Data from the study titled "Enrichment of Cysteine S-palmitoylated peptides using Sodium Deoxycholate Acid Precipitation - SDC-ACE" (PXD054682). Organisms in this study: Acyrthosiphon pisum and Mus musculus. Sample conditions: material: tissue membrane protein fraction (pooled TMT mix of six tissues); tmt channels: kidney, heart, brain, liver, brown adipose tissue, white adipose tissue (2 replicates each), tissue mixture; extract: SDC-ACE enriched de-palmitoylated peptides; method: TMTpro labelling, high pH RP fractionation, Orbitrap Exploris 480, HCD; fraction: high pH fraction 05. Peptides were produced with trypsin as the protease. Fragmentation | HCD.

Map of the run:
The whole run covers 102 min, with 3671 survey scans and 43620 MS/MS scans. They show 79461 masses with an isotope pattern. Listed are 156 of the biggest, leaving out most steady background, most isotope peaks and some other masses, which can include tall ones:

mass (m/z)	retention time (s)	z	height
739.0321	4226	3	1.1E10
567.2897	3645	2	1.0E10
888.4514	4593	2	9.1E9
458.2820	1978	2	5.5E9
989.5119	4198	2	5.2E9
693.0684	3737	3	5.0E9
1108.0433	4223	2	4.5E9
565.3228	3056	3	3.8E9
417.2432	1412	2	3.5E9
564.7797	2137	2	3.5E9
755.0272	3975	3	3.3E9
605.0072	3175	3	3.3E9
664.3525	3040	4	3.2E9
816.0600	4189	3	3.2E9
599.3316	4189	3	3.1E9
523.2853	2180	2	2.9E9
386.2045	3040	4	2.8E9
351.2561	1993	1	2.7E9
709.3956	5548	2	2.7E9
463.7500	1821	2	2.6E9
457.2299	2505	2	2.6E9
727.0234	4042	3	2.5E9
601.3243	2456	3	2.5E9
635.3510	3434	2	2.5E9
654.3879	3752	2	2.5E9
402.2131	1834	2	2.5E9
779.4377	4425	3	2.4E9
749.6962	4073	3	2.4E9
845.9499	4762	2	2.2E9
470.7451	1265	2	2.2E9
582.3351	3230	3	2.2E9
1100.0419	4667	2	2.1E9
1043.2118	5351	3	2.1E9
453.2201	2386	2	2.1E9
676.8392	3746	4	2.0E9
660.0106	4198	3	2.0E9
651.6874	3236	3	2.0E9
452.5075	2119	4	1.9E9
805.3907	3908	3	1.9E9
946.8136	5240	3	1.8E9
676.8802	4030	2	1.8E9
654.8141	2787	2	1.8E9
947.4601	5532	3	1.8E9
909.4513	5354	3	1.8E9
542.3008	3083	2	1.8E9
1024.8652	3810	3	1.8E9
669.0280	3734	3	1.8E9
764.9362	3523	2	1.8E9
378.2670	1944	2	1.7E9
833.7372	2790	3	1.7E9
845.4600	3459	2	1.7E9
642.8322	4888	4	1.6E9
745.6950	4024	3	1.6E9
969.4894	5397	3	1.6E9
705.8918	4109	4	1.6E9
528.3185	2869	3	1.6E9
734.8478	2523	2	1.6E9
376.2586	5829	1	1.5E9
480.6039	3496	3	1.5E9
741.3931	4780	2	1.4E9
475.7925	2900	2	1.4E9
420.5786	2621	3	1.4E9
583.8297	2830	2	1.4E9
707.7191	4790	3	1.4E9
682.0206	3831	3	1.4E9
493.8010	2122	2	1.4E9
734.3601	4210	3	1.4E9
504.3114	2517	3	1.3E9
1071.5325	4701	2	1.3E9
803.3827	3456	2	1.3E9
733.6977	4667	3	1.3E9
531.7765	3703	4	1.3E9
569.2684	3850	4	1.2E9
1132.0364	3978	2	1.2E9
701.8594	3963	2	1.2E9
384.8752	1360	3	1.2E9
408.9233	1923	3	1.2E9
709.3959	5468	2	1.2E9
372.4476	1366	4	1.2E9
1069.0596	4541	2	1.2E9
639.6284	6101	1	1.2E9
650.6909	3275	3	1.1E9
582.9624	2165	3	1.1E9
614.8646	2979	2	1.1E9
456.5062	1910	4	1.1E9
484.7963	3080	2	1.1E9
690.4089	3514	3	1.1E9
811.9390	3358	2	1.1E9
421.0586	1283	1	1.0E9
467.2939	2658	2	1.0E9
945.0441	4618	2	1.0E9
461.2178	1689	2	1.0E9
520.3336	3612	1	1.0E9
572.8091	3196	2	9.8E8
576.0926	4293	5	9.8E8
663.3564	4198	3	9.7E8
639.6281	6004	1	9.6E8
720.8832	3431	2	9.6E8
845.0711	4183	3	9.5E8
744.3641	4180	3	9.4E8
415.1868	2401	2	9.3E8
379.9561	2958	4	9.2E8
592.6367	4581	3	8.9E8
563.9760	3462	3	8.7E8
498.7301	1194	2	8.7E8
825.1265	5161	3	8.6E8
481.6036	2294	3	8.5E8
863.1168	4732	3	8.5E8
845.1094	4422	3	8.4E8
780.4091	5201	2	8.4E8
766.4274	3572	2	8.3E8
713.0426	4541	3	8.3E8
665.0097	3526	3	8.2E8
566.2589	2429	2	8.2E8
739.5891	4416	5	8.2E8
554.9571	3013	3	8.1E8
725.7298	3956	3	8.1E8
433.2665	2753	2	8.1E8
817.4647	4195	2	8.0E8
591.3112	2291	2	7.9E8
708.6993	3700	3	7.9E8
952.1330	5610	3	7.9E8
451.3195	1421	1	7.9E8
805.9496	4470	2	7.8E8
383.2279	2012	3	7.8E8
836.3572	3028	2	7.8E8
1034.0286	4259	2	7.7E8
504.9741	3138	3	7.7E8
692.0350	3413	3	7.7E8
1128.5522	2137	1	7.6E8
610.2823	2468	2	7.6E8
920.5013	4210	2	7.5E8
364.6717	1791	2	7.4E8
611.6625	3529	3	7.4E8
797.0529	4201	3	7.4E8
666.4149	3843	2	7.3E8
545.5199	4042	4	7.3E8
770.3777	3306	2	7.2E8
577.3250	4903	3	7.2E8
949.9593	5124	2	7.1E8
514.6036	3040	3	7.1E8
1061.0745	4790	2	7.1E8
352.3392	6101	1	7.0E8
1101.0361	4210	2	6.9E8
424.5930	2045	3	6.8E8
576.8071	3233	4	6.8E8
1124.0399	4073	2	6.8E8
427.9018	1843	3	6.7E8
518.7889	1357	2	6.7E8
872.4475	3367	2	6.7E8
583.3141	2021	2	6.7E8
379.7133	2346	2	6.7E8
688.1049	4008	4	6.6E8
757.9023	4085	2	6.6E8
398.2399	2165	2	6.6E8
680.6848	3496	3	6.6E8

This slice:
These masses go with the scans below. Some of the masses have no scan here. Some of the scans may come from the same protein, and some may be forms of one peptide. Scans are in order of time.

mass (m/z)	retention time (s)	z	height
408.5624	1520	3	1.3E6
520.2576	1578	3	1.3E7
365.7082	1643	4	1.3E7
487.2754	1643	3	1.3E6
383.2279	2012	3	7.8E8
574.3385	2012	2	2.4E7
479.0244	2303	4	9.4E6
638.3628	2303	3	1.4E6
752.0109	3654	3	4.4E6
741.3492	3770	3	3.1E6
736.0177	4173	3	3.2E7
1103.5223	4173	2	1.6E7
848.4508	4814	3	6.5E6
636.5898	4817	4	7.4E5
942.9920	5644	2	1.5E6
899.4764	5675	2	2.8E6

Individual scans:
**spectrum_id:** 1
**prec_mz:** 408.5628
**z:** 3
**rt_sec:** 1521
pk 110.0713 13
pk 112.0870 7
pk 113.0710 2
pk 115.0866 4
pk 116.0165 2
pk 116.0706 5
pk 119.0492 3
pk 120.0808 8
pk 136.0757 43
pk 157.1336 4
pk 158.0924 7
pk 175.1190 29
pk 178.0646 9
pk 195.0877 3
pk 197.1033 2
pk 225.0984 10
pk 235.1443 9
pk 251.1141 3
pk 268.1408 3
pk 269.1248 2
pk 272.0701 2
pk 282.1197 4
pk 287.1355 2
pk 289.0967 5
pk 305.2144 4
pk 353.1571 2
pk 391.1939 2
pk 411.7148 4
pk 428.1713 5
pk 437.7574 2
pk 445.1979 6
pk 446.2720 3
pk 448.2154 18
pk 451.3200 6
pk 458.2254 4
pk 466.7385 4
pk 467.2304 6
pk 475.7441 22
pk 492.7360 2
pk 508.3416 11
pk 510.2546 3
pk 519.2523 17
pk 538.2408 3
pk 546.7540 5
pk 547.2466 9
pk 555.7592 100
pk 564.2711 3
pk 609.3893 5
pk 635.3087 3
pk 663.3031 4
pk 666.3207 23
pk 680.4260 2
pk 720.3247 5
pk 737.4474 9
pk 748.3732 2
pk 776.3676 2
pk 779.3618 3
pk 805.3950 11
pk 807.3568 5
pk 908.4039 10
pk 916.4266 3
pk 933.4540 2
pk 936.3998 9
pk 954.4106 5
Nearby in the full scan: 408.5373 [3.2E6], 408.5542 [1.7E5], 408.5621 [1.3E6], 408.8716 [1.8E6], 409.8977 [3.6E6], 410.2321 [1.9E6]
Labelled peaks: y1 +K[TMTpro] (451.3200), y2 +G (508.3416), y3 +T (609.3893), y4 +A (680.4260), y5 +G (737.4474), y6²⁺ +H (437.7574), a2 (235.1443), immonium H (110.0713), immonium Y (136.0757), intact tag (305.2144)
Peptide matches:
1) YVSHGATGK[TMTpro], probability 95%

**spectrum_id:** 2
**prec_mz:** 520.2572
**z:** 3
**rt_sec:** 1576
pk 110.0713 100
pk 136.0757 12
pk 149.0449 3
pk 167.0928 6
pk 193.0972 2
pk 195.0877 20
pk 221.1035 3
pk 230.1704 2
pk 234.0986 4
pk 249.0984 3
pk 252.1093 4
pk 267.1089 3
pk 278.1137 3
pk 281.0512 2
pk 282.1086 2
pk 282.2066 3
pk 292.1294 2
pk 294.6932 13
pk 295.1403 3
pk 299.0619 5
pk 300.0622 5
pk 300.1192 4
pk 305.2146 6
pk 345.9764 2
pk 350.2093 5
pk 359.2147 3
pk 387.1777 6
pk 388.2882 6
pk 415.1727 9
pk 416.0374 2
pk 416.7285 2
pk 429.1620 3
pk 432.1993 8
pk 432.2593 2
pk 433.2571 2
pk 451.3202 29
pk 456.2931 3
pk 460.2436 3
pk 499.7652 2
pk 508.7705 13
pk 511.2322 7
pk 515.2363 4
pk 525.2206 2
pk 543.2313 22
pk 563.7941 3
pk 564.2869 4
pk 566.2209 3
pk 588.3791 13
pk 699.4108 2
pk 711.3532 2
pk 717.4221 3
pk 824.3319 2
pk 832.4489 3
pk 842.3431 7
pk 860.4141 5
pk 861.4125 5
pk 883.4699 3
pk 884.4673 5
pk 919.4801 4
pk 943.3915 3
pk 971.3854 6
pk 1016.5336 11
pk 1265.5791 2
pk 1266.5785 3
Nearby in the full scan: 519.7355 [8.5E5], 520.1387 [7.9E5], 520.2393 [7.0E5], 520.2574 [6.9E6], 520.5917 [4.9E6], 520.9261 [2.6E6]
Labelled peaks: y1 +K[TMTpro] (451.3202), y2 +H (588.3791), y2²⁺ (294.6932), y3 +E (717.4221), y3²⁺ (359.2147), y4 +D (832.4489), y4²⁺ (416.7285), y5 +S (919.4801), y5²⁺ (460.2436), y6 +P (1016.5336), y6²⁺ (508.7705), y10²⁺ (711.3532), b2 +HG (195.0877), b3 +G (252.1093), b4 +Y (415.1727), b5 +Q (543.2313), b8 +PSD (842.3431), b9 +E (971.3854), y3-H2O (699.4108), y3-H2O²⁺ (350.2093), y6-H2O²⁺ (499.7652), y7-H2O²⁺ (563.7941), y7-NH3²⁺ (564.2869), b3-H2O (234.0986), b5-H2O (525.2206), b8-H2O (824.3319), a2 (167.0928), a4 (387.1777), a5 (515.2363), a9 (943.3915), internal EH-H2O (249.0984), internal EH (267.1089), internal GGY (278.1137), internal PSD-H2O (282.1086), internal YQ (292.1294), internal PSD (300.1192), internal PSDE (429.1620), internal PSDEH (566.2209), immonium H (110.0713), immonium Y (136.0757), intact tag (305.2146)
Peptide matches:
1) HGGYQPSDEHK[TMTpro], probability 99%

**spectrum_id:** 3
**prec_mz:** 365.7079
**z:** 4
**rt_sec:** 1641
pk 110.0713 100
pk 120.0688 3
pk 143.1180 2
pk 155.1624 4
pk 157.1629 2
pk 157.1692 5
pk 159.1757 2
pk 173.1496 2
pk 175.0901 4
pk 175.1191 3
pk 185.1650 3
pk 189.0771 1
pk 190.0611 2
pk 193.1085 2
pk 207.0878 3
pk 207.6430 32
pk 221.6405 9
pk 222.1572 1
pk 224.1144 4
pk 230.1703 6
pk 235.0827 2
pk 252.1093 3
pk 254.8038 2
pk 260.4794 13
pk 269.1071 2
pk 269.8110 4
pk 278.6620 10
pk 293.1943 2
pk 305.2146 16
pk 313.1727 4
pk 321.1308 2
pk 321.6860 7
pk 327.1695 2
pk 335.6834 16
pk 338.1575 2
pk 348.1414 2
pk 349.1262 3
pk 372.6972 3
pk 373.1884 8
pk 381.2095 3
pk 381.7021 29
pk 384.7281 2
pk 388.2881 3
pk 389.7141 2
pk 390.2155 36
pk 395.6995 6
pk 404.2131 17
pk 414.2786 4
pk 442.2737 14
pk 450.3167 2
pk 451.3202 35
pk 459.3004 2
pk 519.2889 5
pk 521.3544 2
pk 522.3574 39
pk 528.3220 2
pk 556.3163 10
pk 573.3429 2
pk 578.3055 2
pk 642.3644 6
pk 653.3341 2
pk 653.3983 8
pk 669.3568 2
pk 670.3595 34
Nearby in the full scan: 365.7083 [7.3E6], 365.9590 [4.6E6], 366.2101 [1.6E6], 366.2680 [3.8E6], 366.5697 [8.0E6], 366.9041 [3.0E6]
Labelled peaks: y1 +K[TMTpro] (451.3202), y2 +A (522.3574), y3 +M (653.3983), b1 +[TMTpro]-H (442.2737), b1²⁺ (221.6405), b2 +N (556.3163), b2²⁺ (278.6620), b3 +N (670.3595), b3²⁺ (335.6834), b4²⁺ +H (404.2131), b4³⁺ (269.8110), b3-NH3 (653.3341), b3-NH3²⁺ (327.1695), b4-NH3²⁺ (395.6995), a1 (414.2786), a2 (528.3220), a3 (642.3644), internal NH-CO (224.1144), internal NH (252.1093), internal HM (269.1071), immonium H (110.0713), intact tag (305.2146)
Peptide matches:
1) [TMTpro]-HNNHMAK[TMTpro], probability 99%

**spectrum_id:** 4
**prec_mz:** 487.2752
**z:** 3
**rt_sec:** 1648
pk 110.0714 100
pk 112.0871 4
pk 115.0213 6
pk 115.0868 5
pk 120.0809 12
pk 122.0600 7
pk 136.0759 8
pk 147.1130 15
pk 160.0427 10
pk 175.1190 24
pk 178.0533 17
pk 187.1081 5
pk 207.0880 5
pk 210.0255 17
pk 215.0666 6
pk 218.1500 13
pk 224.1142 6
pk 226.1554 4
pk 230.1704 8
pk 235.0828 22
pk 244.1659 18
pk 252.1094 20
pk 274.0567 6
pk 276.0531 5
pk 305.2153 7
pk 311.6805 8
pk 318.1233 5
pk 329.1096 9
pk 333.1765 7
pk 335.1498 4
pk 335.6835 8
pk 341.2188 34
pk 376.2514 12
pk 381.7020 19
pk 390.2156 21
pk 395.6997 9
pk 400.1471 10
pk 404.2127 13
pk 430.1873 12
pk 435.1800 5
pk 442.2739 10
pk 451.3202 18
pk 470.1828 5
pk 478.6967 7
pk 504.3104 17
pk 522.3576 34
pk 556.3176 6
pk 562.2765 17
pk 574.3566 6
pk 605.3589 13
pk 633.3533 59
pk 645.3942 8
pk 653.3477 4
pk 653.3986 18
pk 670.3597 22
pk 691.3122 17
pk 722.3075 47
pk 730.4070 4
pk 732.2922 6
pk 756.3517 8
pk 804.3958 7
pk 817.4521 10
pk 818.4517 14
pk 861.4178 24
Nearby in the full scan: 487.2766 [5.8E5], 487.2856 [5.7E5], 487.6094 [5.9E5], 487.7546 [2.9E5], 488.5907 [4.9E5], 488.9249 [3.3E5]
Same neutral mass as scan 3, in a different charge state and at about the same time. The peaks in common include that scan's b1, b2, b3, b3²⁺, b4²⁺, y1, y2 and y3.
Labelled peaks: y1 +K[TMTpro] (451.3202), y2 +A (522.3576), y3 +M (653.3986), b1 +[TMTpro]-H (442.2739), b2 +N (556.3176), b3 +N (670.3597), b3²⁺ (335.6835), b4²⁺ +H (404.2127), b4-NH3²⁺ (395.6997), parent²⁺ (730.4070), immonium H (110.0714), intact tag (305.2153)
Peptide matches:
1) [TMTpro]-HNNHMAK[TMTpro], probability 99%

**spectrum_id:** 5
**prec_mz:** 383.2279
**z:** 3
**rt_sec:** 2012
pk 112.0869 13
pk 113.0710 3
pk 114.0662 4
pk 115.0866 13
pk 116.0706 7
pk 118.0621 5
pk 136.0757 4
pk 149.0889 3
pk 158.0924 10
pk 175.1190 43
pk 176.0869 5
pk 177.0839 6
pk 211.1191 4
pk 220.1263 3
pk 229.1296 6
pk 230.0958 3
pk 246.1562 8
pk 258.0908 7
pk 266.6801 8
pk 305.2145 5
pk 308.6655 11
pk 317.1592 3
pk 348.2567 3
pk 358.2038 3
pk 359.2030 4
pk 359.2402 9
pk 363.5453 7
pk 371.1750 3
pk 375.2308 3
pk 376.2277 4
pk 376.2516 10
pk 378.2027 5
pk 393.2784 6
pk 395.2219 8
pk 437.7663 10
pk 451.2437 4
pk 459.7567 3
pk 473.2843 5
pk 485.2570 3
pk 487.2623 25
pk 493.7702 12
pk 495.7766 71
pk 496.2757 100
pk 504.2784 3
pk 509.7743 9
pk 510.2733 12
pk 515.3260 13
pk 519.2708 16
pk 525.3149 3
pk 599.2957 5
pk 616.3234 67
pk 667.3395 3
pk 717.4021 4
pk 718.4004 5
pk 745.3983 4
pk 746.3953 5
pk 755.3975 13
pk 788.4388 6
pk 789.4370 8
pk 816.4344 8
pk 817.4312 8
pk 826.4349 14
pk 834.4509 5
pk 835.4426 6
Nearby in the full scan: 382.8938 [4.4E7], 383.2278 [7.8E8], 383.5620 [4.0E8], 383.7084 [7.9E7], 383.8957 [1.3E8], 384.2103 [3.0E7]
Labelled peaks: y1 +R (175.1190), y2 +A (246.1562), y3 +I (359.2402), y4 +C[Carbamidomethyl] (519.2708), y5 +P (616.3234), y5²⁺ (308.6655), b1 +[TMTpro]-A (376.2516), b2²⁺ +R (266.6801), b4 +PC[Carbamidomethyl] (789.4370), b4²⁺ (395.2219), y1-NH3 (158.0924), y2-NH3 (229.1296), y5-NH3 (599.2957), y6-NH3 (755.3975), y6-NH3²⁺ (378.2027), b2-NH3 (515.3260), a1 (348.2567), internal PC[Carbamidomethyl]I (371.1750), immonium R-NH3 (112.0869), intact tag (305.2145)
Peptide matches:
1) [TMTpro]-ARPC[Carbamidomethyl]IAR, probability 99%

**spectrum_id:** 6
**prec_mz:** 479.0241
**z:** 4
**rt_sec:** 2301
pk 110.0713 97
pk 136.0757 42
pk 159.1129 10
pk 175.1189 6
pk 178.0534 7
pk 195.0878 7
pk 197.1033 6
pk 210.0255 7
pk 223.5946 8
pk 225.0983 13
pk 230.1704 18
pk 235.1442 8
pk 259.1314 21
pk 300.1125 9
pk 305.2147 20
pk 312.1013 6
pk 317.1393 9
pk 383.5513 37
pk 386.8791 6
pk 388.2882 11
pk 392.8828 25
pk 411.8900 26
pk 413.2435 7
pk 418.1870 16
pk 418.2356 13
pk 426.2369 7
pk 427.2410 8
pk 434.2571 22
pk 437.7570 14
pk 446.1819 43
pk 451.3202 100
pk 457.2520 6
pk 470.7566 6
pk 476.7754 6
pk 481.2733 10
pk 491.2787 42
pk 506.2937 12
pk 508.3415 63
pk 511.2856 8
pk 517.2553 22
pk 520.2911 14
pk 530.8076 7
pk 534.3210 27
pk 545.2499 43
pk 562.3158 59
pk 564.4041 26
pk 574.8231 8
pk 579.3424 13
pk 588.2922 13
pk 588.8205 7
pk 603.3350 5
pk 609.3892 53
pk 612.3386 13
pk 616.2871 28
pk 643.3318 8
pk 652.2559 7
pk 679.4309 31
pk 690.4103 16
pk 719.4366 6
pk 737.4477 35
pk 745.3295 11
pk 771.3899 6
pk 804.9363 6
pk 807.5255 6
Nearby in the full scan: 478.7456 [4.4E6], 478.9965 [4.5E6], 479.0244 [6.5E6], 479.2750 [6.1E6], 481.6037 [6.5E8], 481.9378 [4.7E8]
Compared with scan 1, the neutral mass is about 689.40 Da heavier. Recurring here: scan 1's y1, y2, y3, y5 and y6²⁺.
Labelled peaks: y1 +K[TMTpro] (451.3202), y2 +G (508.3415), y3 +T (609.3892), y5 +GA (737.4477), y6²⁺ +H (437.7570), y7²⁺ +S (481.2733), y8²⁺ +V (530.8076), y9²⁺ +Y (612.3386), b4 (690.4103), b5²⁺ +Y (427.2410), b6²⁺ +V (476.7754), b7²⁺ +S (520.2911), b8²⁺ +H (588.8205), b8³⁺ (392.8828), b9³⁺ +G (411.8900), y5-H2O (719.4366), y9-H2O²⁺ (603.3350), b5-H2O²⁺ (418.2356), b7-H2O²⁺ (511.2856), internal HG (195.0878), internal SH-CO (197.1033), internal SH (225.0983), immonium H (110.0713), immonium Y (136.0757), intact tag (305.2147)
Peptide matches:
1) EGAK[TMTpro]YVSHGATGK[TMTpro], probability 99%

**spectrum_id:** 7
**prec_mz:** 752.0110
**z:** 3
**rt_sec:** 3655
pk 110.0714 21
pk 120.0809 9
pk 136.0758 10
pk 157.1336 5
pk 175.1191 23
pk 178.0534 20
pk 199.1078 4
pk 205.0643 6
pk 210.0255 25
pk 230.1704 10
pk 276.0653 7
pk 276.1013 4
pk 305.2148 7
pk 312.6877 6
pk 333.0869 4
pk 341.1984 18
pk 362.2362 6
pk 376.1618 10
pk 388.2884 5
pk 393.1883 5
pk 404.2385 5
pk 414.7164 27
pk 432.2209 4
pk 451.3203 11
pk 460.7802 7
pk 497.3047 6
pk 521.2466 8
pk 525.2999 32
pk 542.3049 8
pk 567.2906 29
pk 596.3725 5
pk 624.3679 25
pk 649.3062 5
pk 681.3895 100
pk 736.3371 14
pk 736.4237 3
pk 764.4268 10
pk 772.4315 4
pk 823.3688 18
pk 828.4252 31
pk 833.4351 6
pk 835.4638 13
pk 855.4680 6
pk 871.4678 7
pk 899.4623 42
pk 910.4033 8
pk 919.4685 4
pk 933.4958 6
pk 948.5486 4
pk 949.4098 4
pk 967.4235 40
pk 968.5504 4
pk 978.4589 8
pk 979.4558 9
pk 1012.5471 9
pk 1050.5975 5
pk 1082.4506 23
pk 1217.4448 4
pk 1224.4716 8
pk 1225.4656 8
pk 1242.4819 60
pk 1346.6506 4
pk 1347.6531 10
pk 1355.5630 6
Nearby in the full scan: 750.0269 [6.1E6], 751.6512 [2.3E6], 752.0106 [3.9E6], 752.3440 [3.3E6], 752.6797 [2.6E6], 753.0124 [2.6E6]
Labelled peaks: y1 +R (175.1191), y2 +W[Dioxidation] (393.1883), y3 +Q (521.2466), y4 +Q (649.3062), y5 +S (736.3371), y6 +S (823.3688), y7 +S (910.4033), y8 +G (967.4235), y9 +D (1082.4506), y10 +C[Carbamidomethyl] (1242.4819), y11 +I (1355.5630), b1 +[TMTpro]-G (362.2362), b2 +Y (525.2999), b3 +V (624.3679), b4 +G (681.3895), b5 +M[Oxidation] (828.4252), b6 +A (899.4623), b7 +I (1012.5471), y2-NH3 (376.1618), y8-H2O (949.4098), y10-H2O (1224.4716), y10-NH3 (1225.4656), b5-CH4SO (764.4268), b6-CH4SO (835.4638), b7-CH4SO (948.5486), a2 (497.3047), a3 (596.3725), a6 (871.4678), internal GM[Oxidation] (205.0643), internal C[Carbamidomethyl]D (276.0653), internal GM[Oxidation]A (276.1013), internal C[Carbamidomethyl]DG (333.0869), immonium Y (136.0758), intact tag (305.2148)
Peptide matches:
1) [TMTpro]-GYVGM[Oxidation]AIC[Carbamidomethyl]DGSSSQQW[Dioxidation]R, probability 90%

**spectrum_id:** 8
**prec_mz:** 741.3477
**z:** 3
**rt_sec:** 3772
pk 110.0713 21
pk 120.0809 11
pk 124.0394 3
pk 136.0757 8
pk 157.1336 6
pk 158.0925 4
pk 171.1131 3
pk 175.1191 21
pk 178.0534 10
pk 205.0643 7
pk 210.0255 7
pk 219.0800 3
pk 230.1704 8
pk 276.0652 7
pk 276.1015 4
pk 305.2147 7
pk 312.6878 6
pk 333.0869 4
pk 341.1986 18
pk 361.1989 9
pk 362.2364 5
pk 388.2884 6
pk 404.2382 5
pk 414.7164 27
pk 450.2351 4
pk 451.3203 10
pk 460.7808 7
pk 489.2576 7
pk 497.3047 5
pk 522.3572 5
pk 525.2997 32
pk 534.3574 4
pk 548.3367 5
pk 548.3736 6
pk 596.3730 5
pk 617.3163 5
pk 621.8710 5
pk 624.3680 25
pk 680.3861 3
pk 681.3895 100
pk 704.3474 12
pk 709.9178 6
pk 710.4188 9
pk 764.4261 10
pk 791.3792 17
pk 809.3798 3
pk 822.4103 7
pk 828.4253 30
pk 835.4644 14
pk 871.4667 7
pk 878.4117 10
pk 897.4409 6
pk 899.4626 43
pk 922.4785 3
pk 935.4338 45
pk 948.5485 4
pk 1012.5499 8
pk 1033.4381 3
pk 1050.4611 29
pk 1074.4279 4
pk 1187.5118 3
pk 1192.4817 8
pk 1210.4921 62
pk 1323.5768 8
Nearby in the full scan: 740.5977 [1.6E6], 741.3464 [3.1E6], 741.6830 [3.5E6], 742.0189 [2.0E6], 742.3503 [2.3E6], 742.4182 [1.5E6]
Against scan 7, this peptide measures about 31.99 Da lighter. The peaks in common include that scan's b1, b2, b3, b4, b5, b6, b7 and y1. Moved by the same mass: that scan's y2 to 361.1989, y3 to 489.2576, y4 to 617.3163, y5 to 704.3474, y6 to 791.3792.
Labelled peaks: y1 +R (175.1191), y2 +W (361.1989), y3 +Q (489.2576), y4 +Q (617.3163), y5 +S (704.3474), y6 +S (791.3792), y7 +S (878.4117), y8 +G (935.4338), y9 +D (1050.4611), y10 +C[Carbamidomethyl] (1210.4921), y11 +I (1323.5768), b1 +[TMTpro]-G (362.2364), b2 +Y (525.2997), b3 +V (624.3680), b4 +G (681.3895), b5 +M[Oxidation] (828.4253), b6 +A (899.4626), b7 +I (1012.5499), y1-NH3 (158.0925), y9-NH3 (1033.4381), y10-H2O (1192.4817), b5-CH4SO (764.4261), b6-CH4SO (835.4644), b7-CH4SO (948.5485), a2 (497.3047), a3 (596.3730), a6 (871.4667), internal GM[Oxidation] (205.0643), internal M[Oxidation]A (219.0800), internal C[Carbamidomethyl]D (276.0652), internal GM[Oxidation]A (276.1015), internal C[Carbamidomethyl]DG (333.0869), immonium Y (136.0757), intact tag (305.2147)
Peptide matches:
1) [TMTpro]-GYVGM[Oxidation]AIC[Carbamidomethyl]DGSSSQQWR, probability 99%

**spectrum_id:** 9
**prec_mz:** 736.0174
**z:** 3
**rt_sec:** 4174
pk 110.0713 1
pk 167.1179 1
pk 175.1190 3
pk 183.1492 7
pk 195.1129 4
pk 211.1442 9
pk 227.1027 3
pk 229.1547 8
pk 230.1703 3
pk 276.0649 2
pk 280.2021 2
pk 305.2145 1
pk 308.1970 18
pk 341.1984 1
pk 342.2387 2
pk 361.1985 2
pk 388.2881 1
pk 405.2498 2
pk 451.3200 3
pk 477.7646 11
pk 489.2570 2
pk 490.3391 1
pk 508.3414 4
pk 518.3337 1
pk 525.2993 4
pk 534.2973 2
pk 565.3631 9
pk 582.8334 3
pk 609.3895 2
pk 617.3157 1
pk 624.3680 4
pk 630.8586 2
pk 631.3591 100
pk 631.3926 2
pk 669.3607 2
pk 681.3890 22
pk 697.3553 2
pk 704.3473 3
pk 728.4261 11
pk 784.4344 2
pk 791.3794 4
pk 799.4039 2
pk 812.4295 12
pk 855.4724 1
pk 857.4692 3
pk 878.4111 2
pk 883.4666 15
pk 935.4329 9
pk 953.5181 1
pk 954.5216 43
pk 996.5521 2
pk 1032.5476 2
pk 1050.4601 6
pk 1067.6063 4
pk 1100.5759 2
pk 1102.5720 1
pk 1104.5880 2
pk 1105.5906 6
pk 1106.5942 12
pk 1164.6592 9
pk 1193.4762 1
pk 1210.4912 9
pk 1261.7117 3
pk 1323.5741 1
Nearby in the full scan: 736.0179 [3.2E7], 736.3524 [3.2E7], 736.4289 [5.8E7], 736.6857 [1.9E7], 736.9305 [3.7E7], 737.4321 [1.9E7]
Compared with scan 8, the neutral mass is about 15.99 Da lighter. Shared peaks include that scan's y4, y5, y6, y7, y8, y9, y10 and y11. Shifted by that mass: that scan's b5 to 812.4295, b6 to 883.4666, b7 to 996.5521.
Labelled peaks: y1 +R (175.1190), y2 +W (361.1985), y3 +Q (489.2570), y4 +Q (617.3157), y5 +S (704.3473), y6 +S (791.3794), y7 +S (878.4111), y8 +G (935.4329), y9 +D (1050.4601), y10 +C[Carbamidomethyl] (1210.4912), y11 +I (1323.5741), b2 +[TMTpro]-GY (525.2993), b3 +V (624.3680), b4 +G (681.3890), b5 +M (812.4295), b6 +A (883.4666), b7 +I (996.5521), a5 (784.4344), a6 (855.4724), intact tag (305.2145)
Peptide matches:
1) [TMTpro]-GYVGMAIC[Carbamidomethyl]DGSSSQQWR, probability 99%

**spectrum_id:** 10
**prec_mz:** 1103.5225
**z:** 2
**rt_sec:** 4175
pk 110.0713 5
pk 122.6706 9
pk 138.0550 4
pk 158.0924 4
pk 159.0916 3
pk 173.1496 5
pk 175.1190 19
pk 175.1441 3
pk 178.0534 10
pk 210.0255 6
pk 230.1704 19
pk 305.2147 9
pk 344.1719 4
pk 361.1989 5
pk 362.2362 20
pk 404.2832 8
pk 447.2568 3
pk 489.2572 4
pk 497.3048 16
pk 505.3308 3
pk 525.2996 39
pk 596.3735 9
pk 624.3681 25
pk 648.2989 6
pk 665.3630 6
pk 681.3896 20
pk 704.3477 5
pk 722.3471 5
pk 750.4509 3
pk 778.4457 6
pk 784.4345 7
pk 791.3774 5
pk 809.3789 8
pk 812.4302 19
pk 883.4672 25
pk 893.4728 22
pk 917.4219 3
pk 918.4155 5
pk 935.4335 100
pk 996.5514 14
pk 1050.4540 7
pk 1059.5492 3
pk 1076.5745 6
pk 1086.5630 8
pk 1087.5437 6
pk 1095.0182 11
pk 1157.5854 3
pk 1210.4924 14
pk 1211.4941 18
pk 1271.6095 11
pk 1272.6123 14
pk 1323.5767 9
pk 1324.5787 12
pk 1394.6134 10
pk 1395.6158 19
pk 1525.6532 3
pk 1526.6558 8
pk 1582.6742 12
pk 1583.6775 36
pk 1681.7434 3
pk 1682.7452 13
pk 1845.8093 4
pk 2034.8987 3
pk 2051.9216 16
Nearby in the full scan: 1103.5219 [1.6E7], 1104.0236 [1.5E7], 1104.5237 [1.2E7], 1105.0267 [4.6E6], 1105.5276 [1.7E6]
The same neutral mass as scan 9, at another charge and at about the same time. Recurring here: scan 9's y2, y3, y5, y6, y8, y9, y10 and y11.
Labelled peaks: y1 +R (175.1190), y2 +W (361.1989), y3 +Q (489.2572), y5 +SQ (704.3477), y6 +S (791.3774), y8 +GS (935.4335), y9 +D (1050.4540), y10 +C[Carbamidomethyl] (1210.4924), y11 +I (1323.5767), y12 +A (1394.6134), y13 +M (1525.6532), y14 +G (1582.6742), y15 +V (1681.7434), b1 +[TMTpro]-G (362.2362), b2 +Y (525.2996), b3 +V (624.3681), b4 +G (681.3896), b5 +M (812.4302), b6 +A (883.4672), b7 +I (996.5514), b9 +C[Carbamidomethyl]D (1271.6095), y1-NH3 (158.0924), y2-NH3 (344.1719), y8-H2O (917.4219), y8-NH3 (918.4155), a2 (497.3048), a3 (596.3735), a5 (784.4345), parent-NH3²⁺ (1095.0182), immonium W (159.0916), intact tag (305.2147), y10 isotope (1211.4941), b9 isotope (1272.6123), y11 isotope (1324.5787)
Peptide matches:
1) [TMTpro]-GYVGMAIC[Carbamidomethyl]DGSSSQQWR, probability 99%

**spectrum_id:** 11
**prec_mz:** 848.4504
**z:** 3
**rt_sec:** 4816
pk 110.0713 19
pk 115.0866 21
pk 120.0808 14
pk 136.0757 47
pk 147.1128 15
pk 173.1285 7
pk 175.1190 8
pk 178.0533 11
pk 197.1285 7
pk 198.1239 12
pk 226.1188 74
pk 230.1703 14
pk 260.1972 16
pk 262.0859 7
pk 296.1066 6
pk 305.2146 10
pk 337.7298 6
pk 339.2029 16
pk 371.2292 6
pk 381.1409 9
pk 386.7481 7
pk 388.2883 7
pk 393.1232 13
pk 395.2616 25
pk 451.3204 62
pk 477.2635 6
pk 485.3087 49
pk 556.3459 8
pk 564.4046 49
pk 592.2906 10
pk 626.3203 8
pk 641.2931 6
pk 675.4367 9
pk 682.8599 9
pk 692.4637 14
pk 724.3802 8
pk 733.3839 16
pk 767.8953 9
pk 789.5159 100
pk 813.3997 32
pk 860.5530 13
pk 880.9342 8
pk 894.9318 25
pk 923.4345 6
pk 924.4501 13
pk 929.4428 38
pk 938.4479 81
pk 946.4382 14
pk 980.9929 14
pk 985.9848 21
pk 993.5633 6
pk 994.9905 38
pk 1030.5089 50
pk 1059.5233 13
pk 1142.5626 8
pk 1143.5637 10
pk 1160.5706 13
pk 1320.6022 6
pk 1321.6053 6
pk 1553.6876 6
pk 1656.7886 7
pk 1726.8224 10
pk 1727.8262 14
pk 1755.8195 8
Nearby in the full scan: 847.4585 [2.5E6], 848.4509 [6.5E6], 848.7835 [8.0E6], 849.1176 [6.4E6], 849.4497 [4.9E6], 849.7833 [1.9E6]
Labelled peaks: y1 +K[TMTpro] (451.3204), y2 +I (564.4046), y3 +Q (692.4637), y4 +P (789.5159), y4²⁺ (395.2616), y5 +A (860.5530), b8 (946.4382), b9 +L (1059.5233), b10 +T (1160.5706), b11 +C[Carbamidomethyl] (1320.6022), y3-NH3 (675.4367), y4-NH3²⁺ (386.7481), b10-H2O (1142.5626), internal PQI (339.2029), immonium F (120.0808), immonium Y (136.0757), intact tag (305.2146), b10-H2O isotope (1143.5637), b11 isotope (1321.6053)
Peptide matches:
1) GNDQVRFELTC[Carbamidomethyl]YSLAPQIK[TMTpro], probability 99%

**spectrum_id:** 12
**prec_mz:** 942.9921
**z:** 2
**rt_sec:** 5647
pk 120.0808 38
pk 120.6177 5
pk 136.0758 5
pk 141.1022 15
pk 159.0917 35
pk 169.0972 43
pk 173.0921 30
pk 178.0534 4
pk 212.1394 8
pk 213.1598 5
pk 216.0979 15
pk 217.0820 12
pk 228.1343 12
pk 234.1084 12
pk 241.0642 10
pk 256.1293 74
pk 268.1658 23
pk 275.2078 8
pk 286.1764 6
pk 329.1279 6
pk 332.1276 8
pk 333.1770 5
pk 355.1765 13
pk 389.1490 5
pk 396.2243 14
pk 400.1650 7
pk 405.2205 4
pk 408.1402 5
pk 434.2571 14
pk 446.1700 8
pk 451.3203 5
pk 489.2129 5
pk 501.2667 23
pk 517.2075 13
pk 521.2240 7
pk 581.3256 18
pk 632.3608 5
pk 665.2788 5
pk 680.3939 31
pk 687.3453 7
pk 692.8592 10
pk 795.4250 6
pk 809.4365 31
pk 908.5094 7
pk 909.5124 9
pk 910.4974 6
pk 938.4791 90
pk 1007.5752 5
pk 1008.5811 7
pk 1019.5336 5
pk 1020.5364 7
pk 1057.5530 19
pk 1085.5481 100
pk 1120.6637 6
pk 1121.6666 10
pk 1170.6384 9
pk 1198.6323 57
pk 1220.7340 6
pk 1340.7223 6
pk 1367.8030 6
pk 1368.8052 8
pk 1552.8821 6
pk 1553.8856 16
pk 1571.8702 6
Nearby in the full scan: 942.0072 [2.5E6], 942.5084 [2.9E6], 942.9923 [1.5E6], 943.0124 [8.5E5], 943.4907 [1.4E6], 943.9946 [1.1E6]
Labelled peaks: y2 +QS (234.1084), y3 +V (333.1770), y5 +PA (501.2667), y6 +W (687.3453), b1 +[TMTpro]-E (434.2571), b2 +F (581.3256), b3 +V (680.3939), b4 +E (809.4365), b5 +E (938.4791), b6 +F (1085.5481), b7 +I (1198.6323), y2-H2O (216.0979), y2-NH3 (217.0820), a6 (1057.5530), a7 (1170.6384), internal PA-CO (141.1022), internal PA (169.0972), internal VQ (228.1343), internal PAV (268.1658), internal WPA (355.1765), internal PAVQ (396.2243), immonium F (120.0808), immonium W (159.0917)
Peptide matches:
1) [TMTpro]-EFVEEFIWPAVQS, probability 99%

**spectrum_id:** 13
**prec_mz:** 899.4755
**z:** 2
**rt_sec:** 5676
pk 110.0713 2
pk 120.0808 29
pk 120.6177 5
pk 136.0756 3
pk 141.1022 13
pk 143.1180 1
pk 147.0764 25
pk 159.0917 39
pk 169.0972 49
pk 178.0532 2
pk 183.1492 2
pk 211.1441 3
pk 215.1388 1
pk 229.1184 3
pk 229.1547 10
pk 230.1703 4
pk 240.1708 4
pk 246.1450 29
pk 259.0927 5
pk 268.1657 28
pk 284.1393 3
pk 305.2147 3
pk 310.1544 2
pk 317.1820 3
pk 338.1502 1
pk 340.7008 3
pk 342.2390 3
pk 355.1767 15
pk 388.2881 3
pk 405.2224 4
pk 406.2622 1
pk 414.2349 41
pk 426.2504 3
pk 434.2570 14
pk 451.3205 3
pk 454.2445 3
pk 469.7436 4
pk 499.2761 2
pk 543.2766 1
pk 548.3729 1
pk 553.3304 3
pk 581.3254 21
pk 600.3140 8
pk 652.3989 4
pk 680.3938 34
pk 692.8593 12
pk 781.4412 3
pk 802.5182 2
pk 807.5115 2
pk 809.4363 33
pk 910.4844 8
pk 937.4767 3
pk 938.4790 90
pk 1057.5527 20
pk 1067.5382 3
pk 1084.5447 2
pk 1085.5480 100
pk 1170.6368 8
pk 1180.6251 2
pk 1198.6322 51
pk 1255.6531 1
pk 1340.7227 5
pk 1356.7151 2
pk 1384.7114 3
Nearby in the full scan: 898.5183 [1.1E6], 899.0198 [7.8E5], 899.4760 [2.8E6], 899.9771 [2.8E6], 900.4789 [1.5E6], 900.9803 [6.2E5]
Compared with scan 12, this peptide measures about 87.03 Da lighter. Shared peaks include that scan's b1, b2, b3, b4, b5, b6 and b7. Shifted by that mass: that scan's y2 to 147.0764 (y1 here), y3 to 246.1450 (y2 here), y5 to 414.2349 (y4 here), y6 to 600.3140 (y5 here).
Labelled peaks: y1 +Q (147.0764), y2 +V (246.1450), y3 +A (317.1820), y4 +P (414.2349), y5 +W (600.3140), b1 +[TMTpro]-E (434.2570), b2 +F (581.3254), b3 +V (680.3938), b4 +E (809.4363), b5 +E (938.4790), b6 +F (1085.5480), b7 +I (1198.6322), b8 +W (1384.7114), y2-NH3 (229.1184), b6-H2O (1067.5382), b7-H2O (1180.6251), a1 (406.2622), a2 (553.3304), a3 (652.3989), a4 (781.4412), a5 (910.4844), a6 (1057.5527), a7 (1170.6368), a8 (1356.7151), internal PA-CO (141.1022), internal PA (169.0972), internal EE (259.0927), internal PAV (268.1657), internal WP (284.1393), internal WPA (355.1767), internal WPAV (454.2445), immonium F (120.0808), immonium W (159.0917), intact tag (305.2147)
Peptide matches:
1) [TMTpro]-EFVEEFIWPAVQ, probability 99%

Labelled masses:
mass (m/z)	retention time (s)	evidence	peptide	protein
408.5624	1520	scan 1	YVSHGATGK[TMTpro]	Ass1
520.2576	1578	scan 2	HGGYQPSDEHK[TMTpro]	Ckb
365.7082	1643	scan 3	[TMTpro]-HNNHMAK[TMTpro]	Ckb (or a close relative)
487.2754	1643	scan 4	[TMTpro]-HNNHMAK[TMTpro]	Ckb (or a close relative)
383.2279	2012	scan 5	[TMTpro]-ARPC[Carbamidomethyl]IAR	Ass1
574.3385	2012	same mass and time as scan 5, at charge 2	[TMTpro]-ARPC[Carbamidomethyl]IAR	Ass1
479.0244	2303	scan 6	EGAK[TMTpro]YVSHGATGK[TMTpro]	Ass1
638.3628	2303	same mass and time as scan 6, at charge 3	EGAK[TMTpro]YVSHGATGK[TMTpro]	Ass1
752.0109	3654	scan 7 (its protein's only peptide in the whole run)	[TMTpro]-GYVGM[Oxidation]AIC[Carbamidomethyl]DGSSSQQW[Dioxidation]R	Galnt11 (rests on one peptide)
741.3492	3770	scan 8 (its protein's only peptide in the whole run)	[TMTpro]-GYVGM[Oxidation]AIC[Carbamidomethyl]DGSSSQQWR	Galnt11 (rests on one peptide)
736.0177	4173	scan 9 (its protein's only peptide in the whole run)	[TMTpro]-GYVGMAIC[Carbamidomethyl]DGSSSQQWR	Galnt11 (rests on one peptide)
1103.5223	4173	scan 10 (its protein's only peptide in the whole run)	[TMTpro]-GYVGMAIC[Carbamidomethyl]DGSSSQQWR	Galnt11 (rests on one peptide)
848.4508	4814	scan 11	GNDQVRFELTC[Carbamidomethyl]YSLAPQIK[TMTpro]	Ass1
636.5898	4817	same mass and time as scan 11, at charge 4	GNDQVRFELTC[Carbamidomethyl]YSLAPQIK[TMTpro]	Ass1
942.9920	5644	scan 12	[TMTpro]-EFVEEFIWPAVQS	Ass1
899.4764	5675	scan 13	[TMTpro]-EFVEEFIWPAVQ	Ass1

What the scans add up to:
- Scans 1, 5, 6, 11, 12 and 13: 6 peptides of Argininosuccinate synthase (Ass1, P16460). These scans cover residues 67-79, 94-100 and 109-140 of its 412 residues.
- Scans 2, 3 and 4: 2 peptides of Creatine kinase B-type (Ckb, Q04447). These scans cover residues 26-32 and 97-107 of its 381 residues. 1 of the peptides could also come from a close relative.